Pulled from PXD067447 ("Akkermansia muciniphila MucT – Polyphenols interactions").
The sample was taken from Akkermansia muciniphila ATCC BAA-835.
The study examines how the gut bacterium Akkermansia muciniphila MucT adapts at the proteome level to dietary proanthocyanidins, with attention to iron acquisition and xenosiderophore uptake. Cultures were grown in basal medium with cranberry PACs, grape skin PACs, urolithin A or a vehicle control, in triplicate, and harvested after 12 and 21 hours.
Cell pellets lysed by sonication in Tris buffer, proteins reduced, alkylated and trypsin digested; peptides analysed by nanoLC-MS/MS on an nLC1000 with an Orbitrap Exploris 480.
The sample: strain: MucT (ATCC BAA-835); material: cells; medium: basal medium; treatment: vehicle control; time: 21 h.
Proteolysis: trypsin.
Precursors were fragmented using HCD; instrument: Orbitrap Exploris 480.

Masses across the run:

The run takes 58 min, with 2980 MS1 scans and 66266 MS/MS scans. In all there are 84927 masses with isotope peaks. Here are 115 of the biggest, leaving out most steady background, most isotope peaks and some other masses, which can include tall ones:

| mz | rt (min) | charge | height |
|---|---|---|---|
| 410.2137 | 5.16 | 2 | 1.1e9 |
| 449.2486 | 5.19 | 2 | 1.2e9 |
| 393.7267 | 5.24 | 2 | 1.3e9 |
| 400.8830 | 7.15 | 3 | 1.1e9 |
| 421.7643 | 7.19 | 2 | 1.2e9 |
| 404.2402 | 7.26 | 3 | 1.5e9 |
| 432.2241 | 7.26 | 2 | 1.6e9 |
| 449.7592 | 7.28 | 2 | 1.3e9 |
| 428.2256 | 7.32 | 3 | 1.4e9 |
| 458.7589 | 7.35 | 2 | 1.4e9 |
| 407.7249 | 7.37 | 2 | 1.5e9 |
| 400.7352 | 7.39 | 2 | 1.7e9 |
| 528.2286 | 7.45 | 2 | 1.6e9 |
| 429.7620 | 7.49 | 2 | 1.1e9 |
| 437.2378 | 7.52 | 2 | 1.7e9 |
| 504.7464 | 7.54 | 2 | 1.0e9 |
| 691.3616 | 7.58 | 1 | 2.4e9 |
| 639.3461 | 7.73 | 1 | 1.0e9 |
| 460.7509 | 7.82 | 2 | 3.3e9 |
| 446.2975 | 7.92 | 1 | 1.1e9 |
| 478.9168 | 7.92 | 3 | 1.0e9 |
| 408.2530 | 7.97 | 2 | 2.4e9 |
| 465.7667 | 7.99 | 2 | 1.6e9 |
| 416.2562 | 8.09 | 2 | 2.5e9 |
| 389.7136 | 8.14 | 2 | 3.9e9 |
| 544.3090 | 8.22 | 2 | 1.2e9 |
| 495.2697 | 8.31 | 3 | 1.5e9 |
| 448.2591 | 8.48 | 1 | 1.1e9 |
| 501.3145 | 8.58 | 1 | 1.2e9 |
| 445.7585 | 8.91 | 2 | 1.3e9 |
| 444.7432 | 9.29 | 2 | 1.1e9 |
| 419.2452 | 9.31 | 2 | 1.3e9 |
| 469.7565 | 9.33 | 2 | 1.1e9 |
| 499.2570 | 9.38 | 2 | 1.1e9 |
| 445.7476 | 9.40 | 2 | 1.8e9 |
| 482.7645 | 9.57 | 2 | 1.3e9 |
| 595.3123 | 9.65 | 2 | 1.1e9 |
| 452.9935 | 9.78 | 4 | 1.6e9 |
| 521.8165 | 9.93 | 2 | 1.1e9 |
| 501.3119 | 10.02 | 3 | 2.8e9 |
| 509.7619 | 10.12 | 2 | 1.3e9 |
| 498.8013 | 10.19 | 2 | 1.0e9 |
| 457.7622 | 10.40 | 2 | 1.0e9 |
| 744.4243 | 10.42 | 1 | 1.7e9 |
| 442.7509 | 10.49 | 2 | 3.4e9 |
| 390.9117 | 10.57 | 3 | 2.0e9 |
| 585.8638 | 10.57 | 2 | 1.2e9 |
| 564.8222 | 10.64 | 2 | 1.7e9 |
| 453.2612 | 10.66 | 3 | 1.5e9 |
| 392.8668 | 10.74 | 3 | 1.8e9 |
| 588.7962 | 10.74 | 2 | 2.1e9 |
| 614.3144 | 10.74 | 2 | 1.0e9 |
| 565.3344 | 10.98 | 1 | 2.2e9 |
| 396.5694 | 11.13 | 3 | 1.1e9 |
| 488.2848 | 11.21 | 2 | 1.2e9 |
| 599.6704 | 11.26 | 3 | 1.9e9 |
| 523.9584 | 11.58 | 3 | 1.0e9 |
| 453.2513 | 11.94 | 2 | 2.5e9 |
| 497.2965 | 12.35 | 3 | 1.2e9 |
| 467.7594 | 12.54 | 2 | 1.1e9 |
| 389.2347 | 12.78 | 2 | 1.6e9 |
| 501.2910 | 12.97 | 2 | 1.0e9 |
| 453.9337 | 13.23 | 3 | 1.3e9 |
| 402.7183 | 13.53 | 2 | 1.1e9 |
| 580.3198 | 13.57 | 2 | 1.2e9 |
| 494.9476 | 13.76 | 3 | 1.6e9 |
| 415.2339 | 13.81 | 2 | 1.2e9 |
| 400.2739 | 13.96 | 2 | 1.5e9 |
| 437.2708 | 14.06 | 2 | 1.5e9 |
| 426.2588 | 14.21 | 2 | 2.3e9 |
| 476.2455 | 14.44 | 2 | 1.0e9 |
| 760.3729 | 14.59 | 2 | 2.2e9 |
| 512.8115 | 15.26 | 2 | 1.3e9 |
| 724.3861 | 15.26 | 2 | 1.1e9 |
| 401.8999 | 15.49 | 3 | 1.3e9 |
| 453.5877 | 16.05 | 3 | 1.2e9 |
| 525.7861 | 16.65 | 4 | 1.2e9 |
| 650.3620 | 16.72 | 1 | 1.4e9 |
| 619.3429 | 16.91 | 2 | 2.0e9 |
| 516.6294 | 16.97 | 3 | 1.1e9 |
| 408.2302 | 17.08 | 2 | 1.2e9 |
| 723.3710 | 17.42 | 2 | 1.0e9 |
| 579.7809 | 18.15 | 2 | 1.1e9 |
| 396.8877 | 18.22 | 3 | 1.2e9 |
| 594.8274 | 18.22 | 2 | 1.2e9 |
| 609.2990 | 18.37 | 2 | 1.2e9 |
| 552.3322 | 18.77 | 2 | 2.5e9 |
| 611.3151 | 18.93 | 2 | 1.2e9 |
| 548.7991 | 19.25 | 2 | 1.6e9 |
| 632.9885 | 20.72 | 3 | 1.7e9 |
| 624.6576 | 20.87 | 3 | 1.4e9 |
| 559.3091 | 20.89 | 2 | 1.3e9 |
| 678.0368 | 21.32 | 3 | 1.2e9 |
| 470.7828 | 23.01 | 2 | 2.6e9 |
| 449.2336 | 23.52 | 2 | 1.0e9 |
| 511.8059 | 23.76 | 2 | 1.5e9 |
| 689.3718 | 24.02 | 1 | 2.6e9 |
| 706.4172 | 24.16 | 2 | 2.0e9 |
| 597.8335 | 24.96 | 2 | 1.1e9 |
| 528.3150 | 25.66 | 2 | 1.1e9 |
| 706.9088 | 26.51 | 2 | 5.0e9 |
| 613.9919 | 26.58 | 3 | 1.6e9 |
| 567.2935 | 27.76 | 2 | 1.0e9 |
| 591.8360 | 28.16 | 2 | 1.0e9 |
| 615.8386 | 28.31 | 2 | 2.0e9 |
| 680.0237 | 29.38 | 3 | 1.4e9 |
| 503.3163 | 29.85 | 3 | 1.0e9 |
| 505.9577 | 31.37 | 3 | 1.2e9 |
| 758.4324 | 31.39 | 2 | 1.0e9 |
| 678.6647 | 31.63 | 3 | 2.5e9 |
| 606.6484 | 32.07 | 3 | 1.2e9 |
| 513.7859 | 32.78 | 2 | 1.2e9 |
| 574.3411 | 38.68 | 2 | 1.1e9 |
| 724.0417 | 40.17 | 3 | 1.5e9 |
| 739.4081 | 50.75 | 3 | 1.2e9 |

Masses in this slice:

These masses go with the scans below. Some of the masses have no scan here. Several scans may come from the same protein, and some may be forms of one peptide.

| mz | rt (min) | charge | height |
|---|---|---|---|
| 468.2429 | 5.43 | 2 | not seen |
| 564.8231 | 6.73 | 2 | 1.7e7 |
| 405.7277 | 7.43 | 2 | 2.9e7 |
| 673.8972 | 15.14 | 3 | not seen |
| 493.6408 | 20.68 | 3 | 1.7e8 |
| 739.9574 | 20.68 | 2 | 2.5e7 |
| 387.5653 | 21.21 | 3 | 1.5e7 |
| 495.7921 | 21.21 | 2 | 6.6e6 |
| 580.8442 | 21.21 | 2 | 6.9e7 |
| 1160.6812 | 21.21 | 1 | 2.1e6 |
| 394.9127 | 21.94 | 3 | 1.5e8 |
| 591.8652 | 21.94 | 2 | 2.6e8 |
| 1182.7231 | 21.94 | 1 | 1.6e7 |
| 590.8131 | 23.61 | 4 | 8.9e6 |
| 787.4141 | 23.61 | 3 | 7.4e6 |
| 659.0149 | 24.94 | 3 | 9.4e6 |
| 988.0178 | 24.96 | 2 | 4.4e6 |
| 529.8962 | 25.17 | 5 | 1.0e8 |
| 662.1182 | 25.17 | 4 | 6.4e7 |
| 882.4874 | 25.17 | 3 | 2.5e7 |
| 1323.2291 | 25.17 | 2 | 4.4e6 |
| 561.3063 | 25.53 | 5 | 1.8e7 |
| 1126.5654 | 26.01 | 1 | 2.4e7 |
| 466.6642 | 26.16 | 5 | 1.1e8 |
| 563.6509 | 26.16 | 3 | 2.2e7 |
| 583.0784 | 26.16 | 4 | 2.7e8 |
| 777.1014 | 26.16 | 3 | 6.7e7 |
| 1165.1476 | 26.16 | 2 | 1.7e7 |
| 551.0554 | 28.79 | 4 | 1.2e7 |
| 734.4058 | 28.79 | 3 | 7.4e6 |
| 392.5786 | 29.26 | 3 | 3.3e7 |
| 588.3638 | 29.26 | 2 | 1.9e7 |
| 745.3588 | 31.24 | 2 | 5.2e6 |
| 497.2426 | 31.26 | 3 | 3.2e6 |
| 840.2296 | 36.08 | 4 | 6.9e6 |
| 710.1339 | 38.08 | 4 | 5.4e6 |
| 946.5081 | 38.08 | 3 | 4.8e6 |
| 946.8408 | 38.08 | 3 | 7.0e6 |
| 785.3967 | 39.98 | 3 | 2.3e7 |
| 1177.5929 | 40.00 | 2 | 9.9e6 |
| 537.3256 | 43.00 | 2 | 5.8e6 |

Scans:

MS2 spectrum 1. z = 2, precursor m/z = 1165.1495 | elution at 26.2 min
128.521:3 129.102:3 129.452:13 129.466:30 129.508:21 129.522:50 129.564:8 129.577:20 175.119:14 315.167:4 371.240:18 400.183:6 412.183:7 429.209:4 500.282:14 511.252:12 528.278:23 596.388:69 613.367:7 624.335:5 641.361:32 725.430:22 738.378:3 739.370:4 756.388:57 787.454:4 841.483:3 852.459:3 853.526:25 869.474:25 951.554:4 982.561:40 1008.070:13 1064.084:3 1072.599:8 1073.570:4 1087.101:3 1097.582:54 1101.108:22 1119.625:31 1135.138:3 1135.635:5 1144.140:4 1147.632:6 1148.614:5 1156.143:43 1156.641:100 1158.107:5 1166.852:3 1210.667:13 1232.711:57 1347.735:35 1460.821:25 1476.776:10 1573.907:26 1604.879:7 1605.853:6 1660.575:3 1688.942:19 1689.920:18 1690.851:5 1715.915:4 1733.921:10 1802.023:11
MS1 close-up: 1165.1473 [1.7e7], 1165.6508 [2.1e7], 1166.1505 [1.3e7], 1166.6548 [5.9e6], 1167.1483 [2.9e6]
Best hit: KGENVIDILDLHEKEPKPVR
Confidence: 0.99
From: Beta-galactosidase (Amuc_0771, B2UQ71)
Ions assigned: parent-NH3 2+ = 1156.64; y5 = 596.39; b7 = 756.39; y10 = 1232.71; b10 = 1097.58; parent-H2O 2+ = 1156.14; b9 = 982.56; b12 = 1347.74; b6 = 641.36; y9 = 1119.63; y13 = 1573.91; b8 = 869.47; y12 = 1460.82; y7 = 853.53; b5 = 528.28; y19 2+ = 1101.11; y6 = 725.43; y14 = 1688.94; y3 = 371.24; y1 = 175.12; a5 = 500.28; b11 = 1210.67; y17 2+ = 1008.07; b5-NH3 = 511.25; y15 = 1802.02; b15 = 1733.92; b13 = 1476.78; y18 2+ = 1072.60; a6 = 613.37; b4-NH3 = 412.18; b14 = 1604.88; internal-GENV = 400.18; b6-NH3 = 624.34; b15-H2O = 1715.92; b7-NH3 = 739.37; b4 = 429.21; y13 2+ = 787.45; b3 = 315.17; a8 = 841.48; b7-H2O = 738.38; y18-NH3 2+ = 1064.08

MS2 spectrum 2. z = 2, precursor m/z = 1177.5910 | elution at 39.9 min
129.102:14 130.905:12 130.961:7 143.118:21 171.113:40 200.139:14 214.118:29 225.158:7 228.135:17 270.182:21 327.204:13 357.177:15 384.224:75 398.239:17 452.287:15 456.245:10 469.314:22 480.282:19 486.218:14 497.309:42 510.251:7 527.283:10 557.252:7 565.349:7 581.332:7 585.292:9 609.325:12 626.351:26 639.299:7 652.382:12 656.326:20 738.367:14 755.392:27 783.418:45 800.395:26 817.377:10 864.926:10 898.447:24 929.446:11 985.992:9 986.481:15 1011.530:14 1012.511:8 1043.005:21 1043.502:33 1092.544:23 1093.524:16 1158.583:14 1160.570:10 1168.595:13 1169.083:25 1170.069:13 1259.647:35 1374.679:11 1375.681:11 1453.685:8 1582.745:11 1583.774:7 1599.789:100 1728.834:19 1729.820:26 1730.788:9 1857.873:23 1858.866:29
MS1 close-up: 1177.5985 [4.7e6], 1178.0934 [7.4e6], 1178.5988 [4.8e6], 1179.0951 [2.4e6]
Best hit: AVVNIEEPQDTFLDMSRYVK
Confidence: 0.99
From: Beta-galactosidase (Amuc_0771, B2UQ71)
Ions assigned: y13 = 1599.79; b4 = 384.22; y6 = 783.42; b5 = 497.31; b2 = 171.11; y10 = 1259.65; y17 2+ isotope = 1043.50; y15 isotope = 1858.87; internal-VN = 214.12; b7 = 755.39; y13 2+ = 800.40; b6 = 626.35; parent-NH3 2+ = 1169.08; y7 = 898.45; y18 2+ = 1092.54; y15 = 1857.87; a5 = 469.31; a2 = 143.12; b3 = 270.18; y17 2+ = 1043.01; b5-NH3 = 480.28; y14 = 1728.83; internal-NI = 228.14; internal-NIE = 357.18; y1-H2O = 129.10; internal-NI-CO = 200.14; y9 = 1158.58; b7-NH3 = 738.37; y8 = 1011.53; internal-NIEE = 486.22; internal-VNI = 327.20; parent-H2O 2+ = 1168.60; b6-NH3 = 609.33; y5 = 652.38; y11 isotope = 1375.68; y11 = 1374.68; y15 2+ = 929.45; y13-NH3 = 1582.75; y14 2+ = 864.93; internal-VNIE = 456.25; y16 2+ = 985.99; y4 = 565.35

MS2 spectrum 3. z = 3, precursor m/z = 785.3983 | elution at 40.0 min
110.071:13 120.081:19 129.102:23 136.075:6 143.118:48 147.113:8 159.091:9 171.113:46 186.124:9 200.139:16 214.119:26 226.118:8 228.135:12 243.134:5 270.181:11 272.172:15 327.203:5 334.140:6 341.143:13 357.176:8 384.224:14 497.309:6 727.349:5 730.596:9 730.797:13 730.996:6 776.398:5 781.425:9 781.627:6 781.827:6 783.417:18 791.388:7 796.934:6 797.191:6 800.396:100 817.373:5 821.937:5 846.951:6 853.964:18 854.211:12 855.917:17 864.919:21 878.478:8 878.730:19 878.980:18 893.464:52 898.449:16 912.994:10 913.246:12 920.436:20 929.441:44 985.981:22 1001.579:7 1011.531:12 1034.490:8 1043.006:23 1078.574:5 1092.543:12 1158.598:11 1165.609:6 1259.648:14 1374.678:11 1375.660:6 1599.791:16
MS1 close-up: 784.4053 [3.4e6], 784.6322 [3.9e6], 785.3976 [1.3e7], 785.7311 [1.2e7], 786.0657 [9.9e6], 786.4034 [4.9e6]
Same neutral mass as scan 2, in a different charge state and at about the same time. Shared peaks include that scan's y11, y13, y13 2+, y14 2+, y15 2+, y16 2+, y17 2+ and y18 2+.
Best hit: AVVNIEEPQDTFLDMSRYVK
Confidence: 0.99
From: Beta-galactosidase (Amuc_0771, B2UQ71)
Ions assigned: y13 2+ = 800.40; a2 = 143.12; b2 = 171.11; y15 2+ = 929.44; internal-VN = 214.12; y17 2+ = 1043.01; y1-H2O = 129.10; y16 2+ = 985.98; y14 2+ = 864.92; y15-H2O 2+ = 920.44; immonium F = 120.08; y6 = 783.42; y14-H2O 2+ = 855.92; y7 = 898.45; internal-NI-CO = 200.14; y13 = 1599.79; b4 = 384.22; y10 = 1259.65; y8 = 1011.53; y18 2+ = 1092.54; internal-NI = 228.14; y9 = 1158.60; y11 = 1374.68; b3 = 270.18; internal-VN-CO = 186.12; y1 = 147.11; internal-NIE = 357.18; y17-NH3 2+ = 1034.49; internal-PQ = 226.12; y13-H2O 2+ = 791.39; immonium Y = 136.08; b5 = 497.31; internal-VNI = 327.20; internal-IE = 243.13

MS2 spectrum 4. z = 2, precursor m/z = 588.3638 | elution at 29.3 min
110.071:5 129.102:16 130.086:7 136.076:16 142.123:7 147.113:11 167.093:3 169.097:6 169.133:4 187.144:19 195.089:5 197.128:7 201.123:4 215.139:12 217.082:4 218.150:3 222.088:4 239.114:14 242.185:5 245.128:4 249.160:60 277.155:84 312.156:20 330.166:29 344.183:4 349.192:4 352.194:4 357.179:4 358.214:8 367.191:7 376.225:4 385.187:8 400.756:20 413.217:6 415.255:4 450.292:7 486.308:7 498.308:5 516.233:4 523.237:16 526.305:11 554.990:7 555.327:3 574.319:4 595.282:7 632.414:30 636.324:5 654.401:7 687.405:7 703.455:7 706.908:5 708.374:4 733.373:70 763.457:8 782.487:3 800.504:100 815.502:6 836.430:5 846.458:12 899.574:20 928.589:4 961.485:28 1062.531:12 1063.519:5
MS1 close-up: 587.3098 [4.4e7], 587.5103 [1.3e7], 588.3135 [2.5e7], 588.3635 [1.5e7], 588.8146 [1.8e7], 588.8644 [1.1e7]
Best hit: LYVPAPFLKK
Confidence: 0.99
From: Beta-galactosidase (Amuc_0771, B2UQ71)
Ions assigned: y7 = 800.50; b2 = 277.16; a2 = 249.16; y5 = 632.41; y7 2+ = 400.76; y8 = 899.57; y1-H2O = 129.10; immonium Y = 136.08; b5-H2O = 526.31; y1 = 147.11; b3-H2O = 358.21; internal-VP = 197.13; y8 2+ = 450.29; internal-PFLK = 486.31; internal-PAPFLK = 654.40; y1-NH3 = 130.09; y6 = 703.46; internal-PAPF = 413.22; internal-PA = 169.10; internal-LK = 242.19; internal-PF = 245.13; b3 = 376.23; internal-VP-CO = 169.13
Apparently also in the isolation window: THLNELQLKINEALK (3+, m/z 588.67): b2 = 239.11; y5 = 574.32; b5 = 595.28; y6 = 687.41; b6 = 708.37; y7 = 815.50; b7 = 836.43; y8 = 928.59

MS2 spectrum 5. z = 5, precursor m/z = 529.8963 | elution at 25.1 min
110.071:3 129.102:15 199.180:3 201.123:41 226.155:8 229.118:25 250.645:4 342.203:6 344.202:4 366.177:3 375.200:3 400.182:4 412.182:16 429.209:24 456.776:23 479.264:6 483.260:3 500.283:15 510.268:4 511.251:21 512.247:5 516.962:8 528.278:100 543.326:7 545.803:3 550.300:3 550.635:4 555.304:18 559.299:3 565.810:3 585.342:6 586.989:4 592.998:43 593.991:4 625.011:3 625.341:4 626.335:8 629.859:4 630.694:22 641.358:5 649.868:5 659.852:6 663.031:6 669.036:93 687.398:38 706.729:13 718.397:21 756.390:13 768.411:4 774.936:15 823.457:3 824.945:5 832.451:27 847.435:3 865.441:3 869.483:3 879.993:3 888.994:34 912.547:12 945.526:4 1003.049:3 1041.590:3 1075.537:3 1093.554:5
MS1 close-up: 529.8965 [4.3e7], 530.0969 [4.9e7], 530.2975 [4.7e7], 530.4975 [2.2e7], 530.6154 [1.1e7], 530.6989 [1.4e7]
Compared with scan 1, this peptide measures about 316.16 Da heavier. Shared peaks include scan 1's b4, b5, b6 and b7. Moved by the same mass, divided by the ion's charge: that scan's y3 to 687.40 (y6 here), y5 to 912.55 (y8 here), y6 to 1041.59 (y9 here), y13 2+ to 945.53 (y16 2+ here).
Best hit: KGENVIDILDLHEKEPKPVRGMK
Confidence: 0.99
From: Beta-galactosidase (Amuc_0771, B2UQ71)
Ions assigned: b5 = 528.28; y17 3+ = 669.04; y15 3+ = 593.00; internal-ID-CO = 201.12; y6 = 687.40; y15 2+ = 888.99; y14 2+ = 832.45; internal-ID = 229.12; b4 = 429.21; y8 2+ = 456.78; y16 3+ = 630.69; b5-NH3 = 511.25; y12 2+ = 718.40; y14 3+ = 555.30; b4-NH3 = 412.18; y1-H2O = 129.10; a5 = 500.28; y13 2+ = 774.94; b7 = 756.39; y18 3+ = 706.73; y8 = 912.55; internal-PK = 226.16; y13 3+ = 516.96; y10 2+ = 585.34; internal-IDI = 342.20; y12 3+ = 479.26; b6 = 641.36; y11 2+ = 649.87; y6 2+ = 344.20; b5-H2O = 510.27; y16 2+ = 945.53; internal-GENV = 400.18; y9 = 1041.59; y17 2+ = 1003.05; immonium H = 110.07; y15-H2O 2+ = 879.99; internal-DLH = 366.18

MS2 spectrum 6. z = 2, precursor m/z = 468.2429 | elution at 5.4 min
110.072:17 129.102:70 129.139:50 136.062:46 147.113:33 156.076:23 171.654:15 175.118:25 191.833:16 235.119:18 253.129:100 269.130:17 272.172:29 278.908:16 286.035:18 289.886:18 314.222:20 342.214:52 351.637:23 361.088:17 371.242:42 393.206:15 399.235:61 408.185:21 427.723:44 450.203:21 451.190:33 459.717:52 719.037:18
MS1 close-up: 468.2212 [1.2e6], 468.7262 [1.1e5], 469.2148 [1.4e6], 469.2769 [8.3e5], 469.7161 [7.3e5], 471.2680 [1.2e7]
Best hit: not identified

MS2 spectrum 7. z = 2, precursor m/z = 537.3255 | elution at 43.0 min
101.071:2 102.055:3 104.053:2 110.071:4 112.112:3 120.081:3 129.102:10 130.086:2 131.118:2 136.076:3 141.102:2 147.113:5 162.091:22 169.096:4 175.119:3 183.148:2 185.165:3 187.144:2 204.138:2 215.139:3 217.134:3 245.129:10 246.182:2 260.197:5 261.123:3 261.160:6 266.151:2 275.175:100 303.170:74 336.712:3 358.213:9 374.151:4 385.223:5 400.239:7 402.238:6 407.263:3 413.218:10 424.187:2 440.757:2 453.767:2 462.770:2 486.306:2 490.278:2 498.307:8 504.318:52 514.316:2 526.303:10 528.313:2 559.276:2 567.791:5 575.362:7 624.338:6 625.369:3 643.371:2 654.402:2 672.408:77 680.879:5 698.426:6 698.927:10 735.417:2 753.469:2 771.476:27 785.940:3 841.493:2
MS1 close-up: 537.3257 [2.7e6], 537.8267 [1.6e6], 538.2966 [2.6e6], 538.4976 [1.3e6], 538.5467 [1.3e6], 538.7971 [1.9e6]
Best hit: [Delta:H(2)C(2)]-LYVPAPFLK
Confidence: 0.85
Other contenders: something else [0.15]
From: Beta-galactosidase (Amuc_0771, B2UQ71)
Ions assigned: a2 = 275.18; y6 = 672.41; b2 = 303.17; y4 = 504.32; y7 = 771.48; internal-PAPF = 413.22; y1-H2O = 129.10; internal-PAPFL = 526.30; internal-PF = 245.13; internal-PFL = 358.21; internal-FL = 261.16; b3 = 402.24; y2 = 260.20; y1 = 147.11; internal-PA = 169.10; internal-PF-CO = 217.13; a1 = 112.11; y3 = 407.26; immonium F = 120.08; immonium Y = 136.08; y1-NH3 = 130.09; parent-H2O 2+ = 528.31; internal-PA-CO = 141.10; y4-H2O = 486.31; internal-PAP = 266.15

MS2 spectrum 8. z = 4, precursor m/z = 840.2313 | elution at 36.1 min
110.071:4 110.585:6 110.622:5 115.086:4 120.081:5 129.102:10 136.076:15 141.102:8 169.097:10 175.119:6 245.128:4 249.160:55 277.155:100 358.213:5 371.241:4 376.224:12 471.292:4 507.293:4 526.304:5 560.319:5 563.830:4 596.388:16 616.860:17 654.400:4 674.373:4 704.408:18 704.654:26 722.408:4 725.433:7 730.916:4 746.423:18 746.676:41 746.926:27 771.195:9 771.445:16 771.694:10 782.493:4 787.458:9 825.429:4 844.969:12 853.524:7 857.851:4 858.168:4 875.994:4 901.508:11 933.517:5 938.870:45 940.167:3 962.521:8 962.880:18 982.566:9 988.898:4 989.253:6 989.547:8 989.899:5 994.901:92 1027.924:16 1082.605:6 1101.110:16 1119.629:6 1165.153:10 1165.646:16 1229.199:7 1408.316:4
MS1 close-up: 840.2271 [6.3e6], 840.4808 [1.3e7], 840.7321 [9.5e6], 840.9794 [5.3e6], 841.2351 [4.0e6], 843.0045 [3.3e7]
Compared with scan 1, this peptide measures about 1028.61 Da heavier. Shared peaks include scan 1's y1, y3, y5, y6, y7, y9, y13 2+ and y19 2+.
Best hit: LYVPAPFLKKGENVIDILDLHEKEPKPVR
Confidence: 0.99
From: Beta-galactosidase (Amuc_0771, B2UQ71)
Ions assigned: b2 = 277.16; y26 3+ = 994.90; a2 = 249.16; y24 3+ = 938.87; y26 4+ isotope = 746.68; y26 4+ 2nd isotope = 746.93; y26 4+ = 746.42; y10 2+ = 616.86; y27 4+ isotope = 771.45; y5 = 596.39; y19 2+ = 1101.11; y27 3+ = 1027.92; y20 2+ isotope = 1165.65; immonium Y = 136.08; b3 = 376.22; y14 2+ = 844.97; y20 2+ = 1165.15; internal-PA = 169.10; y27 4+ 2nd isotope = 771.69; y8 = 982.57; y13 2+ = 787.46; y27 4+ = 771.20; internal-PA-CO = 141.10; y7 = 853.52; y21 2+ = 1229.20; y6 = 725.43; y1 = 175.12; y9 = 1119.63; b3-H2O = 358.21; immonium F = 120.08; y9 2+ = 560.32; b5-H2O = 526.30; y3 = 371.24; internal-PAPFLK = 654.40; internal-PF = 245.13; y12 2+ = 730.92; immonium H = 110.07; y11 2+ = 674.37; y12-NH3 2+ = 722.41

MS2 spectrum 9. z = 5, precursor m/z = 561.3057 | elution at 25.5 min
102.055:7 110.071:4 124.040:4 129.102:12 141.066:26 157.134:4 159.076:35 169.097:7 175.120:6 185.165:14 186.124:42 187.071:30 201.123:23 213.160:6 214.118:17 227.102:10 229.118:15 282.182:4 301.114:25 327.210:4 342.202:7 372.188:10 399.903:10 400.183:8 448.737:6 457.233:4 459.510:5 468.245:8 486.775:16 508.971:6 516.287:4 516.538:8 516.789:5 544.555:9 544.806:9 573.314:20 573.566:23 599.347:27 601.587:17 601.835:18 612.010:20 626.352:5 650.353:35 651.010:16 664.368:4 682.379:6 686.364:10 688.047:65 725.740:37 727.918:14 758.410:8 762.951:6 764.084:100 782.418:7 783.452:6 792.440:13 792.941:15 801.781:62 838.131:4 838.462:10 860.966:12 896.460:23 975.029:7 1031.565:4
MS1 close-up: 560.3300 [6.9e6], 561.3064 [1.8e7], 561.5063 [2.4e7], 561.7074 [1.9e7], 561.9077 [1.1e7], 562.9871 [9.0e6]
Best hit: GENVIDILDLHEKEPKPVRGMKER
Confidence: 0.99
From: Beta-galactosidase (Amuc_0771, B2UQ71)
Ions assigned: y19 3+ = 764.08; y17 3+ = 688.05; y20 3+ = 801.78; internal-NV-CO = 186.12; y18 3+ = 725.74; a2 = 159.08; y16 3+ = 650.35; b2 = 187.07; y10 2+ = 599.35; b3 = 301.11; internal-ID-CO = 201.12; y15 3+ = 612.01; internal-NV = 214.12; y8 2+ = 486.78; y13 2+ isotope = 792.94; internal-ID = 229.12; internal-VI-CO = 185.17; y12 2+ = 727.92; y13 2+ = 792.44; y14 2+ = 860.97; internal-EP = 227.10; a4 = 372.19; y10 3+ = 399.90; y6-H2O = 758.41; b4 = 400.18; immonium E = 102.06; y16 2+ = 975.03; internal-IDI = 342.20; internal-VI = 213.16; y1 = 175.12; immonium H = 110.07; y17 2+ = 1031.57; internal-DILD = 457.23

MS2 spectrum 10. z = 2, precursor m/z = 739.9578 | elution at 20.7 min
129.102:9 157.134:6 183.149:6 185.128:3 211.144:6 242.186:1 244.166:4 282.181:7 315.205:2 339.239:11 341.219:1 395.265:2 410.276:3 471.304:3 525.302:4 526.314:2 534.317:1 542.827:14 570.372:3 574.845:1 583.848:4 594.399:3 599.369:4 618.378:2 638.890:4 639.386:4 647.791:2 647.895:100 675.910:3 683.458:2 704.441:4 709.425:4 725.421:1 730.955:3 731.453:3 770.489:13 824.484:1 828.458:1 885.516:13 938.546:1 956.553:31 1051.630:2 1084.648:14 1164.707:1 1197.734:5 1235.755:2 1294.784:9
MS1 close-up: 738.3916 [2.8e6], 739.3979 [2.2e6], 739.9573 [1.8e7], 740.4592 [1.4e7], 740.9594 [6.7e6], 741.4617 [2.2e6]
Best hit: ALPLKADSIVRAPK
Confidence: 0.99
From: Beta-galactosidase (Amuc_0771, B2UQ71)
Ions assigned: y12 2+ = 647.90; y9 = 956.55; y10 = 1084.65; y10 2+ = 542.83; y7 = 770.49; y8 = 885.52; internal-PLK = 339.24; y12 = 1294.78; y1-H2O = 129.10; b3 = 282.18; internal-LP = 211.14; a2 = 157.13; internal-LP-CO = 183.15; y11 = 1197.73; y13 2+ = 704.44; y12-NH3 2+ = 639.39; y2 = 244.17; y12-H2O 2+ = 638.89; internal-PLKAD = 525.30; y11 2+ = 599.37; b7 = 709.43; y5 = 570.37; y4 = 471.30; b2 = 185.13; b6 = 594.40; parent-H2O 2+ isotope = 731.45; internal-PLKA = 410.28; parent-H2O 2+ = 730.96; b12 = 1235.76; y6 = 683.46; y3 = 315.21; b4 = 395.27; b12 2+ = 618.38; internal-LK = 242.19; b11 = 1164.71; y9-H2O = 938.55; y10-NH3 2+ = 534.32

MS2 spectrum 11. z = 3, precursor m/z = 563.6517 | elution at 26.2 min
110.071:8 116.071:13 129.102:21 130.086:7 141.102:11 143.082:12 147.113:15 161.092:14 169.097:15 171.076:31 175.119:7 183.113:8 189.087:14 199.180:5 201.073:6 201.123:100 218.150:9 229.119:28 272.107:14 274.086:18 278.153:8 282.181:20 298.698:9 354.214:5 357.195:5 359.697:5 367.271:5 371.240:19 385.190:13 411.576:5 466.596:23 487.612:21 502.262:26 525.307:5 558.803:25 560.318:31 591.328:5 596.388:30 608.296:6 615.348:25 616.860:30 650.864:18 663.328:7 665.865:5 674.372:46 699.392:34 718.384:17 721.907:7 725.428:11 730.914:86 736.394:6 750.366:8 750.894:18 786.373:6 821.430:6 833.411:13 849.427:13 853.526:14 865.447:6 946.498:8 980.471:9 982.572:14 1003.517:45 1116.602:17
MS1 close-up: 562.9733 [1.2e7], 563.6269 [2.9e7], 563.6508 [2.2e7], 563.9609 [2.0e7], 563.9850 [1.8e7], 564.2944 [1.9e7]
Compared with scan 1, this peptide measures about 640.35 Da lighter. The two peak together, so the shorter may have broken off the longer in the ion source. Shared peaks include that scan's y1, y3, y5, y6 and y7. Moved by the same mass: scan 1's b8 to 229.12 (b2 here).
Best hit: DILDLHEKEPKPVR
Confidence: 0.99
From: Beta-galactosidase (Amuc_0771, B2UQ71)
Ions assigned: a2 = 201.12; y12 2+ = 730.91; y11 2+ = 674.37; y9 2+ = 560.32; y5 = 596.39; y10 2+ = 616.86; b2 = 229.12; y12 3+ = 487.61; y3 = 371.24; y8 = 982.57; y7 = 853.53; y6 = 725.43; y5 2+ = 298.70; b8-H2O = 946.50; immonium H = 110.07; y1 = 175.12; y12-H2O 2+ = 721.91; y3-NH3 = 354.21; y13 3+ = 525.31; y11-NH3 2+ = 665.87

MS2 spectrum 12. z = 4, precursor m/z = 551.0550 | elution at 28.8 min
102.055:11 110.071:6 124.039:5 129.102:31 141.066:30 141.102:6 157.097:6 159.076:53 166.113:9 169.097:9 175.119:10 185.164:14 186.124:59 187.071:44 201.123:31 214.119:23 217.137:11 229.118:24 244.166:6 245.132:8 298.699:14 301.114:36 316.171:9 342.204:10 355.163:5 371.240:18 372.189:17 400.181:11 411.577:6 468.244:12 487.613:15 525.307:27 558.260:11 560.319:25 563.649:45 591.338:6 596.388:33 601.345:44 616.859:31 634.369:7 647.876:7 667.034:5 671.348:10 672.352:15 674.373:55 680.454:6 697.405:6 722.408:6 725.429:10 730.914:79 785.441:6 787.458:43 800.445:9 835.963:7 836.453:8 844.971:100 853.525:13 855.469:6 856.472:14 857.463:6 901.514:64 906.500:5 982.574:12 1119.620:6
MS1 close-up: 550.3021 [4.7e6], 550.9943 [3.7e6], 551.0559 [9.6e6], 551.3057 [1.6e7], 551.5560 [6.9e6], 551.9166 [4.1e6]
Compared with scan 1, this peptide measures about 128.09 Da lighter. Shared peaks include scan 1's y1, y3, y5, y6, y7, y9 and y13 2+. Moved by the same mass: scan 1's b3 to 187.07 (b2 here), b4 to 301.11 (b3 here), b5 to 400.18 (b4 here).
Best hit: GENVIDILDLHEKEPKPVR
Confidence: 0.99
From: Beta-galactosidase (Amuc_0771, B2UQ71)
Ions assigned: y14 2+ = 844.97; y12 2+ = 730.91; y15 2+ = 901.51; y3 2+ = 186.12; y11 2+ = 674.37; a2 = 159.08; y14 3+ = 563.65; y15 3+ = 601.35; b2 = 187.07; y13 2+ = 787.46; b3 = 301.11; y5 = 596.39; internal-ID-CO = 201.12; y10 2+ = 616.86; y13 3+ = 525.31; y9 2+ = 560.32; internal-ID = 229.12; internal-NV = 214.12; y3 = 371.24; a4 = 372.19; y12 3+ = 487.61; y5 2+ = 298.70; y7 = 853.53; y8 = 982.57; immonium E = 102.06; b4 = 400.18; y1 = 175.12; y6 = 725.43; internal-IDI = 342.20; b8-H2O = 836.45; y16 3+ = 634.37; y14-H2O 2+ = 835.96; y9 = 1119.62; immonium H = 110.07; y10 3+ = 411.58; y12-NH3 2+ = 722.41

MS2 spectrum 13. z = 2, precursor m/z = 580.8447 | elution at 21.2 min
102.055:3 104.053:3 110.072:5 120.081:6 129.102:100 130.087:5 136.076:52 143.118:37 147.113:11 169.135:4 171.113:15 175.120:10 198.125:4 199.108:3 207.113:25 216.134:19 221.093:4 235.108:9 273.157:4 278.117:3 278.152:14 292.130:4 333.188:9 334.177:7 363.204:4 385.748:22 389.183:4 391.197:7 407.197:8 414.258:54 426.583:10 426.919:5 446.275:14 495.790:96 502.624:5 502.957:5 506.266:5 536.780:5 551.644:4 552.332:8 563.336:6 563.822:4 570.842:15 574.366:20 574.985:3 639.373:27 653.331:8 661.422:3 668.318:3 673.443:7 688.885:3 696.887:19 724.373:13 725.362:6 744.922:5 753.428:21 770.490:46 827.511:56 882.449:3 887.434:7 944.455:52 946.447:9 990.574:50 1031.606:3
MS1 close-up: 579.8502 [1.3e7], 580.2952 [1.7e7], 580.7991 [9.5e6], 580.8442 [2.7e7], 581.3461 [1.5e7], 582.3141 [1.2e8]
Best hit: GIYGPVKLGTR
Confidence: 0.99
From: Beta-galactosidase (Amuc_0771, B2UQ71)
Ions assigned: y9 2+ = 495.79; y8 = 827.51; y8 2+ = 414.26; immonium Y = 136.08; y9 = 990.57; y7 = 770.49; a2 = 143.12; y7 2+ = 385.75; y5 = 574.37; b2 = 171.11; y4 = 446.28; y1 = 175.12; y3 = 333.19; y10 2+ = 552.33; b3 = 334.18; b4 = 391.20; a4 = 363.20; internal-YG = 221.09
Apparently also in the isolation window: SKGYAFVEMK (2+, m/z 580.29): y1 = 147.11; b2 = 216.13; b3 = 273.16; y2 = 278.15; y3 = 407.20; y4 = 506.27; y5 = 653.33; y6 = 724.37; y7 = 887.43; y8 = 944.46

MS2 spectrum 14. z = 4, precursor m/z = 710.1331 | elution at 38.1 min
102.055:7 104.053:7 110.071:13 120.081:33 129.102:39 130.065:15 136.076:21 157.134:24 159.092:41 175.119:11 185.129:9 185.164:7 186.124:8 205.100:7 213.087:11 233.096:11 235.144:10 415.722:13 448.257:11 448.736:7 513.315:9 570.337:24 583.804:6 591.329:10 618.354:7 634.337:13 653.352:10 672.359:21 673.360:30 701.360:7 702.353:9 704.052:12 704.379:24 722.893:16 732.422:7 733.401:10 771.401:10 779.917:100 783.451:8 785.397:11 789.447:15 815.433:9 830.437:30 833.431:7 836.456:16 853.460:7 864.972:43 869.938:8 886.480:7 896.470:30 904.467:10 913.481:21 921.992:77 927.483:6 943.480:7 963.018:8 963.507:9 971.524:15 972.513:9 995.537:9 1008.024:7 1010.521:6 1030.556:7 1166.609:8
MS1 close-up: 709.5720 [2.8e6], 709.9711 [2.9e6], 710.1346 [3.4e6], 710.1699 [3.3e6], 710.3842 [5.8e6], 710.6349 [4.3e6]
Best hit: YVKGYVWVNGINVGRYWNVGPQLR
Confidence: 0.99
From: Beta-galactosidase (Amuc_0771, B2UQ71)
Ions assigned: y13 2+ = 779.92; y16 2+ = 921.99; y15 2+ = 864.97; immonium W = 159.09; b7 = 896.47; y11 2+ = 673.36; y5 = 570.34; y16-NH3 2+ = 913.48; immonium Y = 136.08; y14 2+ = 836.46; y12 2+ = 722.89; y17 2+ = 971.52; b4 = 448.26; y1 = 175.12; a2 = 235.14; y13-NH3 2+ = 771.40; b8 = 995.54; y4 = 513.32; y17-NH3 2+ = 963.02; internal-KG = 186.12; b10 = 1166.61; y7 = 783.45; b7 2+ = 448.74; b15 2+ = 853.46; b10 2+ = 583.80

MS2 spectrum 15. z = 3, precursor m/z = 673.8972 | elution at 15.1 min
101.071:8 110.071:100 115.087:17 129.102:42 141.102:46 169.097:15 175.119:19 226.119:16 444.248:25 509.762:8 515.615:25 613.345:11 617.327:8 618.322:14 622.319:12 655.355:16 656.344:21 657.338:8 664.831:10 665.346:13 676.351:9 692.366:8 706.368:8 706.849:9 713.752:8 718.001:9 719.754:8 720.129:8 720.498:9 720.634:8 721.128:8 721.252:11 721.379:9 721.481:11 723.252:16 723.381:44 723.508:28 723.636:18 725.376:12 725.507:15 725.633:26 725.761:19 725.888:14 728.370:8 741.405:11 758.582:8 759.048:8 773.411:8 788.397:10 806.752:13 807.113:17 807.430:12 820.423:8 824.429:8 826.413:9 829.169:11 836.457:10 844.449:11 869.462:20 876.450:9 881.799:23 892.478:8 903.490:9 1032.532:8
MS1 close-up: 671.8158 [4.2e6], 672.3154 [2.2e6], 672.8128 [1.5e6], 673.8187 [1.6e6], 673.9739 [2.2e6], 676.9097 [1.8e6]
Best hit: unknown

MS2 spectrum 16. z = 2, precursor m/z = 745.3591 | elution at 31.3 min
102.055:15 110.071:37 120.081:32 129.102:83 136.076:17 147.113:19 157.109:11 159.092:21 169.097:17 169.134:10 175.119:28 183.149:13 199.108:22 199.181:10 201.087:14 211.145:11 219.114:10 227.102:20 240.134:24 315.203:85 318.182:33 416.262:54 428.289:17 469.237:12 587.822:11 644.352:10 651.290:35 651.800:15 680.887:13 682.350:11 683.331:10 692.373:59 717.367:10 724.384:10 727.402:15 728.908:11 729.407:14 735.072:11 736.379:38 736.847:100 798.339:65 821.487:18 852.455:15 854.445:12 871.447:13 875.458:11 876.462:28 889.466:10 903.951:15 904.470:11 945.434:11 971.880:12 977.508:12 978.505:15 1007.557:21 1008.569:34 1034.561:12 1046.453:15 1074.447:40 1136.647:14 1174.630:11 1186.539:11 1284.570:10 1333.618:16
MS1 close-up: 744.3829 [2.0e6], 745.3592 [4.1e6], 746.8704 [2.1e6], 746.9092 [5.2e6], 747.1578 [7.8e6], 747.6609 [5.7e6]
Best hit: RFSYEDFEARLG
Confidence: 0.90
From: Carboxynorspermidine/carboxyspermidine decarboxylase (Amuc_1657, B2UM32)
Ions assigned: parent-NH3 2+ = 736.85; b6 = 798.34; y6 = 692.37; y4 = 416.26; b8 = 1074.45; b10 2+ = 651.29; immonium F = 120.08; immonium Y = 136.08; y11 = 1333.62; a8 = 1046.45; immonium E = 102.06; y10 = 1186.54; b10-NH3 = 1284.57

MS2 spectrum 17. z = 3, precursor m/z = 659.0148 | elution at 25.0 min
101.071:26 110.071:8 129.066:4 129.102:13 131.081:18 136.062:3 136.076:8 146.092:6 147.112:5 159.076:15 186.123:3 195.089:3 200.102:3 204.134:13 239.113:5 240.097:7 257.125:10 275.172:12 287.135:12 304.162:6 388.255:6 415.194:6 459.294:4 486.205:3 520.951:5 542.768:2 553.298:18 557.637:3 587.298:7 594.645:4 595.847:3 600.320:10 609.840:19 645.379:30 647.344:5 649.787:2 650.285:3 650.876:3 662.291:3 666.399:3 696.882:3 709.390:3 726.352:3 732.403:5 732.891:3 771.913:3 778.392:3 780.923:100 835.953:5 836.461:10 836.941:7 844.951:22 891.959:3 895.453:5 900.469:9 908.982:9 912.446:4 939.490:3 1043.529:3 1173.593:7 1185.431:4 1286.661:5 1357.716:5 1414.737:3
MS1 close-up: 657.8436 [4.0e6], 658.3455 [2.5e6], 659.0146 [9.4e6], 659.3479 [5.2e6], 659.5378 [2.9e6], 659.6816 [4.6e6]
Best hit: SAQQPAVRLEGESYALAGK
Confidence: 0.99
From: Carboxynorspermidine/carboxyspermidine decarboxylase (Amuc_1657, B2UM32)
Ions assigned: y15 2+ = 780.92; immonium Q = 101.07; y16 2+ = 844.95; a2 = 131.08; b2 = 159.08; y2 = 204.13; y1-H2O = 129.10; y3 = 275.17; b3 = 287.14; y16-H2O 2+ isotope = 836.46; internal-QQ = 257.13; y17-NH3 2+ = 900.47; y17 2+ = 908.98; immonium Y = 136.08; b4 = 415.19; y4 = 388.26; y12 2+ = 647.34; y16-H2O 2+ = 835.95; y1 = 147.11; y9 = 895.45; y14 2+ = 732.40; internal-AG = 129.07; y5 = 459.29; y7 = 709.39; y15-H2O 2+ = 771.91; y13 2+ = 696.88; internal-AQ = 200.10; y2-H2O = 186.12

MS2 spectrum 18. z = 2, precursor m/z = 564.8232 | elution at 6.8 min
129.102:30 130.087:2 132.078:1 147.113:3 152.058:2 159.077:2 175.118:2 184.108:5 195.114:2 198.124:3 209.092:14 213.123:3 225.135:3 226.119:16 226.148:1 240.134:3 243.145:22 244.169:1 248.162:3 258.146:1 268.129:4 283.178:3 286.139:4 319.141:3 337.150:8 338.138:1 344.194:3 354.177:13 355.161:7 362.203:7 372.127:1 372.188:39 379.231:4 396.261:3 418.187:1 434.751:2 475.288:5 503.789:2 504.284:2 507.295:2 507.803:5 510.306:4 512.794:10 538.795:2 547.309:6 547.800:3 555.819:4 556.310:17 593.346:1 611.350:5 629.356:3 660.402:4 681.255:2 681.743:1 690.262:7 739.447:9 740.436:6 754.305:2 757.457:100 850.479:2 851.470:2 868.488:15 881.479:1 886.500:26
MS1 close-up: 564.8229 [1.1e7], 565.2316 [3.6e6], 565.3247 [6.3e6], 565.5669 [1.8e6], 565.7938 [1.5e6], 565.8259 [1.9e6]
Best hit: NKEPGKINTK
Confidence: 0.99
From: Beta-galactosidase (Amuc_0771, B2UQ71)
Ions assigned: y7 = 757.46; b3 = 372.19; y1-H2O = 129.10; y8 = 886.50; b2 = 243.15; parent-NH3 2+ = 556.31; b2-NH3 = 226.12; y8-H2O = 868.49; b3-H2O = 354.18; y7-H2O = 739.45; b3-NH3 = 355.16; y3 = 362.20; y7-NH3 = 740.44; y4 = 475.29; internal-PGKINT = 611.35; y9 2+ = 507.80; parent-H2O 2+ = 555.82; y6 = 660.40; y7 2+ = 379.23; internal-PGKIN = 510.31; y1 = 147.11; internal-KE-H2O = 240.13; b2-H2O = 225.14; y2 = 248.16; internal-PGKI = 396.26; a3 = 344.19; internal-PGK = 283.18; y8-H2O 2+ = 434.75; y1-NH3 = 130.09; internal-KE = 258.15; b8 = 881.48

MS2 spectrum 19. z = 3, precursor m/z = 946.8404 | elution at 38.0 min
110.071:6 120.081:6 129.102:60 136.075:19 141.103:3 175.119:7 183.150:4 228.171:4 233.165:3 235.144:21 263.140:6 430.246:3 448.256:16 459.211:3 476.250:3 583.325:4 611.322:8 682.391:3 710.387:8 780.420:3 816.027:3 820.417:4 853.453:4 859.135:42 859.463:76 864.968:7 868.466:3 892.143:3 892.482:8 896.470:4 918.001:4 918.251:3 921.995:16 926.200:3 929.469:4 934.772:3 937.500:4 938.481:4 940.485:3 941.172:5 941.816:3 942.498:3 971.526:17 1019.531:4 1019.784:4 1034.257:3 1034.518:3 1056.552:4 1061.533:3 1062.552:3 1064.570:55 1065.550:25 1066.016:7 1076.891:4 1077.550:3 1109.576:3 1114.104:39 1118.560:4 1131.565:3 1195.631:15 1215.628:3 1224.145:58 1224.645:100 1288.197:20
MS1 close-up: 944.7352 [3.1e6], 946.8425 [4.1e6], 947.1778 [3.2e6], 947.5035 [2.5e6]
Best hit: YVKGYVWVNGINVGRYWNVGPQLR isolated at M+1
Confidence: 0.90
From: Beta-galactosidase (Amuc_0771, B2UQ71)
Ions assigned: y21 2+ isotope = 1224.65; y22 3+ isotope = 859.46; y21 2+ = 1224.15; y18 2+ = 1064.57; y22 3+ = 859.14; y19 2+ = 1114.10; a2 = 235.14; y22 2+ = 1288.20; immonium Y = 136.08; y17 2+ = 971.53; b4 = 448.26; y16 2+ = 922.00; y20 2+ = 1195.63; b6 = 710.39; b5 = 611.32; y15 2+ = 864.97; y1 = 175.12; b2 = 263.14; a5 = 583.33; b15 2+ = 853.45; internal-VK = 228.17; b7 = 896.47; b17-NH3 2+ = 1019.53; y21-NH3 2+ = 1215.63; b4-H2O = 430.25; a6 = 682.39; b9 = 1109.58

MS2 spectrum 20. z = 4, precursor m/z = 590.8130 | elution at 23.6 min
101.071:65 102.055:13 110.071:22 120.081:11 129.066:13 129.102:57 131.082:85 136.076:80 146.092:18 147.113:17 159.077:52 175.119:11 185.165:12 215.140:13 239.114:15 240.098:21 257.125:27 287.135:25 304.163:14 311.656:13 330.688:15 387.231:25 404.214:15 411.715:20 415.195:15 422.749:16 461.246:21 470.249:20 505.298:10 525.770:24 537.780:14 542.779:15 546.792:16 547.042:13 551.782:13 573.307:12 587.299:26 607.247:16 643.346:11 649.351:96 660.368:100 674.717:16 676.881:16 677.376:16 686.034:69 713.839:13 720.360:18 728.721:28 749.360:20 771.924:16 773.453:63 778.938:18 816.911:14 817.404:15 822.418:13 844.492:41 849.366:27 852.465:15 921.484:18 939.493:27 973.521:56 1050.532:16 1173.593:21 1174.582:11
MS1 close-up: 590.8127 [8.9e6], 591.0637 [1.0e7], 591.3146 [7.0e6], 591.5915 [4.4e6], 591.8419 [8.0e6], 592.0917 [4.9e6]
Relative to scan 17, this peptide measures about 385.20 Da heavier. The peaks in common include scan 17's b2, b3, b4 and y1. Shifted by that mass, divided by the ion's charge: that scan's y3 to 660.37 (y7 here), y4 to 773.45 (y8 here), y5 to 844.49 (y9 here), y15 2+ to 973.52 (y19 2+ here).
Best hit: SAQQPAVRLEGESYALAGKAGEK
Confidence: 0.90
From: Carboxynorspermidine/carboxyspermidine decarboxylase (Amuc_1657, B2UM32)
Ions assigned: y7 = 660.37; y19 3+ = 649.35; a2 = 131.08; immonium Y = 136.08; immonium Q = 101.07; y8 = 773.45; y1-H2O = 129.10; y19 2+ = 973.52; b2 = 159.08; y9 = 844.49; internal-QQ = 257.13; y8 2+ = 387.23; b3 = 287.14; y1 = 147.11; y9 2+ = 422.75; y4 = 404.21; b4 = 415.20; y7 2+ = 330.69; internal-AG = 129.07; immonium E = 102.06; y7-NH3 = 643.35

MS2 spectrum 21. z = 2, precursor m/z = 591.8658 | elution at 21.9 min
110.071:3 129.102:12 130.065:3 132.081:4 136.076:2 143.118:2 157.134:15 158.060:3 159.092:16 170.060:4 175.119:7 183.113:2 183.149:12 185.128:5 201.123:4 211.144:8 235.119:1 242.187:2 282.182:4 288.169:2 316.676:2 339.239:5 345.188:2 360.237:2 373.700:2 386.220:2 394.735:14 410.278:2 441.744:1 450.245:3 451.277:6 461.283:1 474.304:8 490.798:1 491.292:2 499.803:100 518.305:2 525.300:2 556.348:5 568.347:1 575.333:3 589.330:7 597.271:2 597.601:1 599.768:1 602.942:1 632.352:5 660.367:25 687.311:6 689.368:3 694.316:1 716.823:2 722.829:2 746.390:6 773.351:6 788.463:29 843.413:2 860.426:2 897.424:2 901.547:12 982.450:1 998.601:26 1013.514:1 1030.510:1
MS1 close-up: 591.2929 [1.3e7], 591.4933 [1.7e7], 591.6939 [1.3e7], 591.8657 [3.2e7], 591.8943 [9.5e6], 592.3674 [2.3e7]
Against scan 10, the neutral mass is about 296.18 Da lighter. The peaks in common include that scan's b2 and b3. Moved by the same mass: scan 10's y4 to 175.12 (y1 here), y7 to 474.30 (y4 here), y8 to 589.33 (y5 here), y9 to 660.37 (y6 here), y10 to 788.46 (y7 here).
Best hit: ALPLKADSIVR
Confidence: 0.99
From: Beta-galactosidase (Amuc_0771, B2UQ71)
Ions assigned: y9 2+ = 499.80; y7 = 788.46; y9 = 998.60; y6 = 660.37; a2 = 157.13; y7 2+ = 394.74; y8 = 901.55; internal-LP-CO = 183.15; internal-LP = 211.14; y4 = 474.30; y5 = 589.33; y1 = 175.12; y8 2+ = 451.28; internal-PLK = 339.24; y10 2+ = 556.35; b2 = 185.13; internal-SI = 201.12; b3 = 282.18; internal-PLKAD = 525.30; internal-SI-H2O = 183.11; internal-PLKA = 410.28; y9-NH3 2+ = 491.29; internal-LK = 242.19; y7-NH3 2+ = 386.22; y9-H2O 2+ = 490.80
Apparently also in the isolation window: WGGSEKGHVNYPHWSTVGLNGGGGGTGKR (5+, m/z 591.29): y3 = 360.24; y4 = 461.28; y5 = 518.31; y7 = 632.35; y8 = 689.37; y9 = 746.39

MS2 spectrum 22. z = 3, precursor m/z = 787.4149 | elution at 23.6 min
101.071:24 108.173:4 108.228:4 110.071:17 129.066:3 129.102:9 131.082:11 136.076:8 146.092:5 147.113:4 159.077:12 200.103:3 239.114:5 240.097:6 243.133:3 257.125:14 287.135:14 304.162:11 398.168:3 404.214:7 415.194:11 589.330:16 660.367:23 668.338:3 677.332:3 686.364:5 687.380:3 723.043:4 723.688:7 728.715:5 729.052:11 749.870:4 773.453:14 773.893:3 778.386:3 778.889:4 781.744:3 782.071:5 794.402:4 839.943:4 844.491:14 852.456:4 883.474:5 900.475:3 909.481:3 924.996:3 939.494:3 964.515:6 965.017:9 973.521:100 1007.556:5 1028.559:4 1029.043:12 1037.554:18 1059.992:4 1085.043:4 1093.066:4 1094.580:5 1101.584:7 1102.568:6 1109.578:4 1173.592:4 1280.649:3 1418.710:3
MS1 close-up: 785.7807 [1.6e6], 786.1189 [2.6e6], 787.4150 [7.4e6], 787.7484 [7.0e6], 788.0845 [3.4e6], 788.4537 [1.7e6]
Same neutral mass as scan 20, in a different charge state and at about the same time. Shared peaks include that scan's b3, b4, y1, y4, y7, y8, y9 and y19 2+.
Best hit: SAQQPAVRLEGESYALAGKAGEK
Confidence: 0.99
From: Carboxynorspermidine/carboxyspermidine decarboxylase (Amuc_1657, B2UM32)
Ions assigned: y19 2+ = 973.52; immonium Q = 101.07; y7 = 660.37; y20 2+ = 1037.55; y6 = 589.33; y9 = 844.49; b3 = 287.14; y8 = 773.45; internal-QQ = 257.13; b2 = 159.08; y20-NH3 2+ = 1029.04; b4 = 415.19; a2 = 131.08; y1-H2O = 129.10; y19-NH3 2+ = 965.02; immonium Y = 136.08; y21 2+ = 1101.58; y4 = 404.21; y19-H2O 2+ = 964.52; y11 = 1094.58; y10 = 1007.56; y21-NH3 2+ = 1093.07; y16 2+ = 839.94; y1 = 147.11; b14-H2O 2+ = 749.87; y18 2+ = 925.00; internal-AG = 129.07; internal-LE = 243.13; y13 = 1280.65; internal-AQ = 200.10; b4-NH3 = 398.17; b13-H2O 2+ = 668.34

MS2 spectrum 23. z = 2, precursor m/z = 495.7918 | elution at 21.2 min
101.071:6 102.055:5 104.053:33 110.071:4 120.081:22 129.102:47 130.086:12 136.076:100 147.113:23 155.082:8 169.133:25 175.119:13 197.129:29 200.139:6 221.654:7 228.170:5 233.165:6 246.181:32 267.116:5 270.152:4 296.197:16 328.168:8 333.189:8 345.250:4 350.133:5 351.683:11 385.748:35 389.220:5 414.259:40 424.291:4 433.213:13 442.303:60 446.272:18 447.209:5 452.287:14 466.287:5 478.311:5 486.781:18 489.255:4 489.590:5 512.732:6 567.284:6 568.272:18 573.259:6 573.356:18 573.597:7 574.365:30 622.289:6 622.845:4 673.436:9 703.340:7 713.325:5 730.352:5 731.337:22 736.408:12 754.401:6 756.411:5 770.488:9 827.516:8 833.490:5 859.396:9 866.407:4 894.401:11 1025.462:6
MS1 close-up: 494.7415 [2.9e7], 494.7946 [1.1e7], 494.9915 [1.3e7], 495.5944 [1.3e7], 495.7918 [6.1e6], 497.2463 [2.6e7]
Against scan 13, this peptide measures about 170.11 Da lighter. The two peak together, so the shorter may have broken off the longer in the ion source. Recurring here: scan 13's y1, y3, y4, y5, y7, y7 2+, y8 and y8 2+.
Best hit: YGPVKLGTR
Confidence: 0.99
From: Beta-galactosidase (Amuc_0771, B2UQ71)
Ions assigned: immonium Y = 136.08; y8 2+ = 414.26; y7 2+ = 385.75; y5 = 574.37; y4 = 446.27; parent-H2O 2+ = 486.78; y1 = 175.12; y7 = 770.49; y6 = 673.44; y8 = 827.52; y3 = 333.19

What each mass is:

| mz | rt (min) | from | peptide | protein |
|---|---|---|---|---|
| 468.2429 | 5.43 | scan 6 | no label | - |
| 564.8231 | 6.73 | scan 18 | NKEPGKINTK | Beta-galactosidase (B2UQ71) |
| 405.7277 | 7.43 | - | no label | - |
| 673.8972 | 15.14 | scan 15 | no label | - |
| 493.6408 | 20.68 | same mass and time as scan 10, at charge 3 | ALPLKADSIVRAPK | Beta-galactosidase (B2UQ71) |
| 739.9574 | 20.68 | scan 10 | ALPLKADSIVRAPK | Beta-galactosidase (B2UQ71) |
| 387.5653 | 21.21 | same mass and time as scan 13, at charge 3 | GIYGPVKLGTR | Beta-galactosidase (B2UQ71) |
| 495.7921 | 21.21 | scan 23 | YGPVKLGTR | Beta-galactosidase (B2UQ71) |
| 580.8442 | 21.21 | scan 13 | GIYGPVKLGTR | Beta-galactosidase (B2UQ71) |
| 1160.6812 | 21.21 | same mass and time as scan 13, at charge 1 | GIYGPVKLGTR | Beta-galactosidase (B2UQ71) |
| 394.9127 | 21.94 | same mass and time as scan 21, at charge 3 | ALPLKADSIVR | Beta-galactosidase (B2UQ71) |
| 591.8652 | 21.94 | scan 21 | ALPLKADSIVR | Beta-galactosidase (B2UQ71) |
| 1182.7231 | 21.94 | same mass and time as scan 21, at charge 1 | ALPLKADSIVR | Beta-galactosidase (B2UQ71) |
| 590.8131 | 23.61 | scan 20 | SAQQPAVRLEGESYALAGKAGEK | Carboxynorspermidine/carboxyspermidine decarboxylase (B2UM32) |
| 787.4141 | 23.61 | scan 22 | SAQQPAVRLEGESYALAGKAGEK | Carboxynorspermidine/carboxyspermidine decarboxylase (B2UM32) |
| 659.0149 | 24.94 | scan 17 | SAQQPAVRLEGESYALAGK | Carboxynorspermidine/carboxyspermidine decarboxylase (B2UM32) |
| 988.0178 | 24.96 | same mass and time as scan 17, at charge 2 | SAQQPAVRLEGESYALAGK | Carboxynorspermidine/carboxyspermidine decarboxylase (B2UM32) |
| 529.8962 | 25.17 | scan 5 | KGENVIDILDLHEKEPKPVRGMK | Beta-galactosidase (B2UQ71) |
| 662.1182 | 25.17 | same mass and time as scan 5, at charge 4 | KGENVIDILDLHEKEPKPVRGMK | Beta-galactosidase (B2UQ71) |
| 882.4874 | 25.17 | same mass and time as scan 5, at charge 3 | KGENVIDILDLHEKEPKPVRGMK | Beta-galactosidase (B2UQ71) |
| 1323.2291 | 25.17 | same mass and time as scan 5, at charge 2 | KGENVIDILDLHEKEPKPVRGMK | Beta-galactosidase (B2UQ71) |
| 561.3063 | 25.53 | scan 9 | GENVIDILDLHEKEPKPVRGMKER | Beta-galactosidase (B2UQ71) |
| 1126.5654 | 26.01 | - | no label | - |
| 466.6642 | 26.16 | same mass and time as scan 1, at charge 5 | KGENVIDILDLHEKEPKPVR | Beta-galactosidase (B2UQ71) |
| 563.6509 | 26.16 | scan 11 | DILDLHEKEPKPVR | Beta-galactosidase (B2UQ71) |
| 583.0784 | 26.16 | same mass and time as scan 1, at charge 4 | KGENVIDILDLHEKEPKPVR | Beta-galactosidase (B2UQ71) |
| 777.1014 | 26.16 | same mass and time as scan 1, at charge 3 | KGENVIDILDLHEKEPKPVR | Beta-galactosidase (B2UQ71) |
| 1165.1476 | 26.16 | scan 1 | KGENVIDILDLHEKEPKPVR | Beta-galactosidase (B2UQ71) |
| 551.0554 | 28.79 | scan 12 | GENVIDILDLHEKEPKPVR | Beta-galactosidase (B2UQ71) |
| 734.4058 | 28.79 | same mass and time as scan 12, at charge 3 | GENVIDILDLHEKEPKPVR | Beta-galactosidase (B2UQ71) |
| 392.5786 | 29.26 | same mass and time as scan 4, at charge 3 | LYVPAPFLKK | Beta-galactosidase (B2UQ71) |
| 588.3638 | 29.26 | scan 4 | LYVPAPFLKK | Beta-galactosidase (B2UQ71) |
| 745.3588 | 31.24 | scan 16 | RFSYEDFEARLG | Carboxynorspermidine/carboxyspermidine decarboxylase (B2UM32) |
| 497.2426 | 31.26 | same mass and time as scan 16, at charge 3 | RFSYEDFEARLG | Carboxynorspermidine/carboxyspermidine decarboxylase (B2UM32) |
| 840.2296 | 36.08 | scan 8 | LYVPAPFLKKGENVIDILDLHEKEPKPVR | Beta-galactosidase (B2UQ71) |
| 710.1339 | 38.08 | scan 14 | YVKGYVWVNGINVGRYWNVGPQLR | Beta-galactosidase (B2UQ71) |
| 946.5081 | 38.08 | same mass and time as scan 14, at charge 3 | YVKGYVWVNGINVGRYWNVGPQLR | Beta-galactosidase (B2UQ71) |
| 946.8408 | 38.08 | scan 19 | YVKGYVWVNGINVGRYWNVGPQLR isolated at M+1 | Beta-galactosidase (B2UQ71) |
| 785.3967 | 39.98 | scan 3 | AVVNIEEPQDTFLDMSRYVK | Beta-galactosidase (B2UQ71) |
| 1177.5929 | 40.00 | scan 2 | AVVNIEEPQDTFLDMSRYVK | Beta-galactosidase (B2UQ71) |
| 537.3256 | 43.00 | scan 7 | [Delta:H(2)C(2)]-LYVPAPFLK | Beta-galactosidase (B2UQ71) |

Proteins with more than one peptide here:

- Scans 1, 2, 3, 4, 5, 7, 8, 9, 10, 11, 12, 13, 14, 18, 19, 21 and 23: 15 peptides of Beta-galactosidase (Amuc_0771, B2UQ71). These scans cover residues 506-516, 525-538 and 553-637 of its 643 residues.
- Scans 16, 17, 20 and 22: 3 peptides of Carboxynorspermidine/carboxyspermidine decarboxylase (Amuc_1657, B2UM32). These scans cover residues 297-319 and 389-400 of its 400 residues.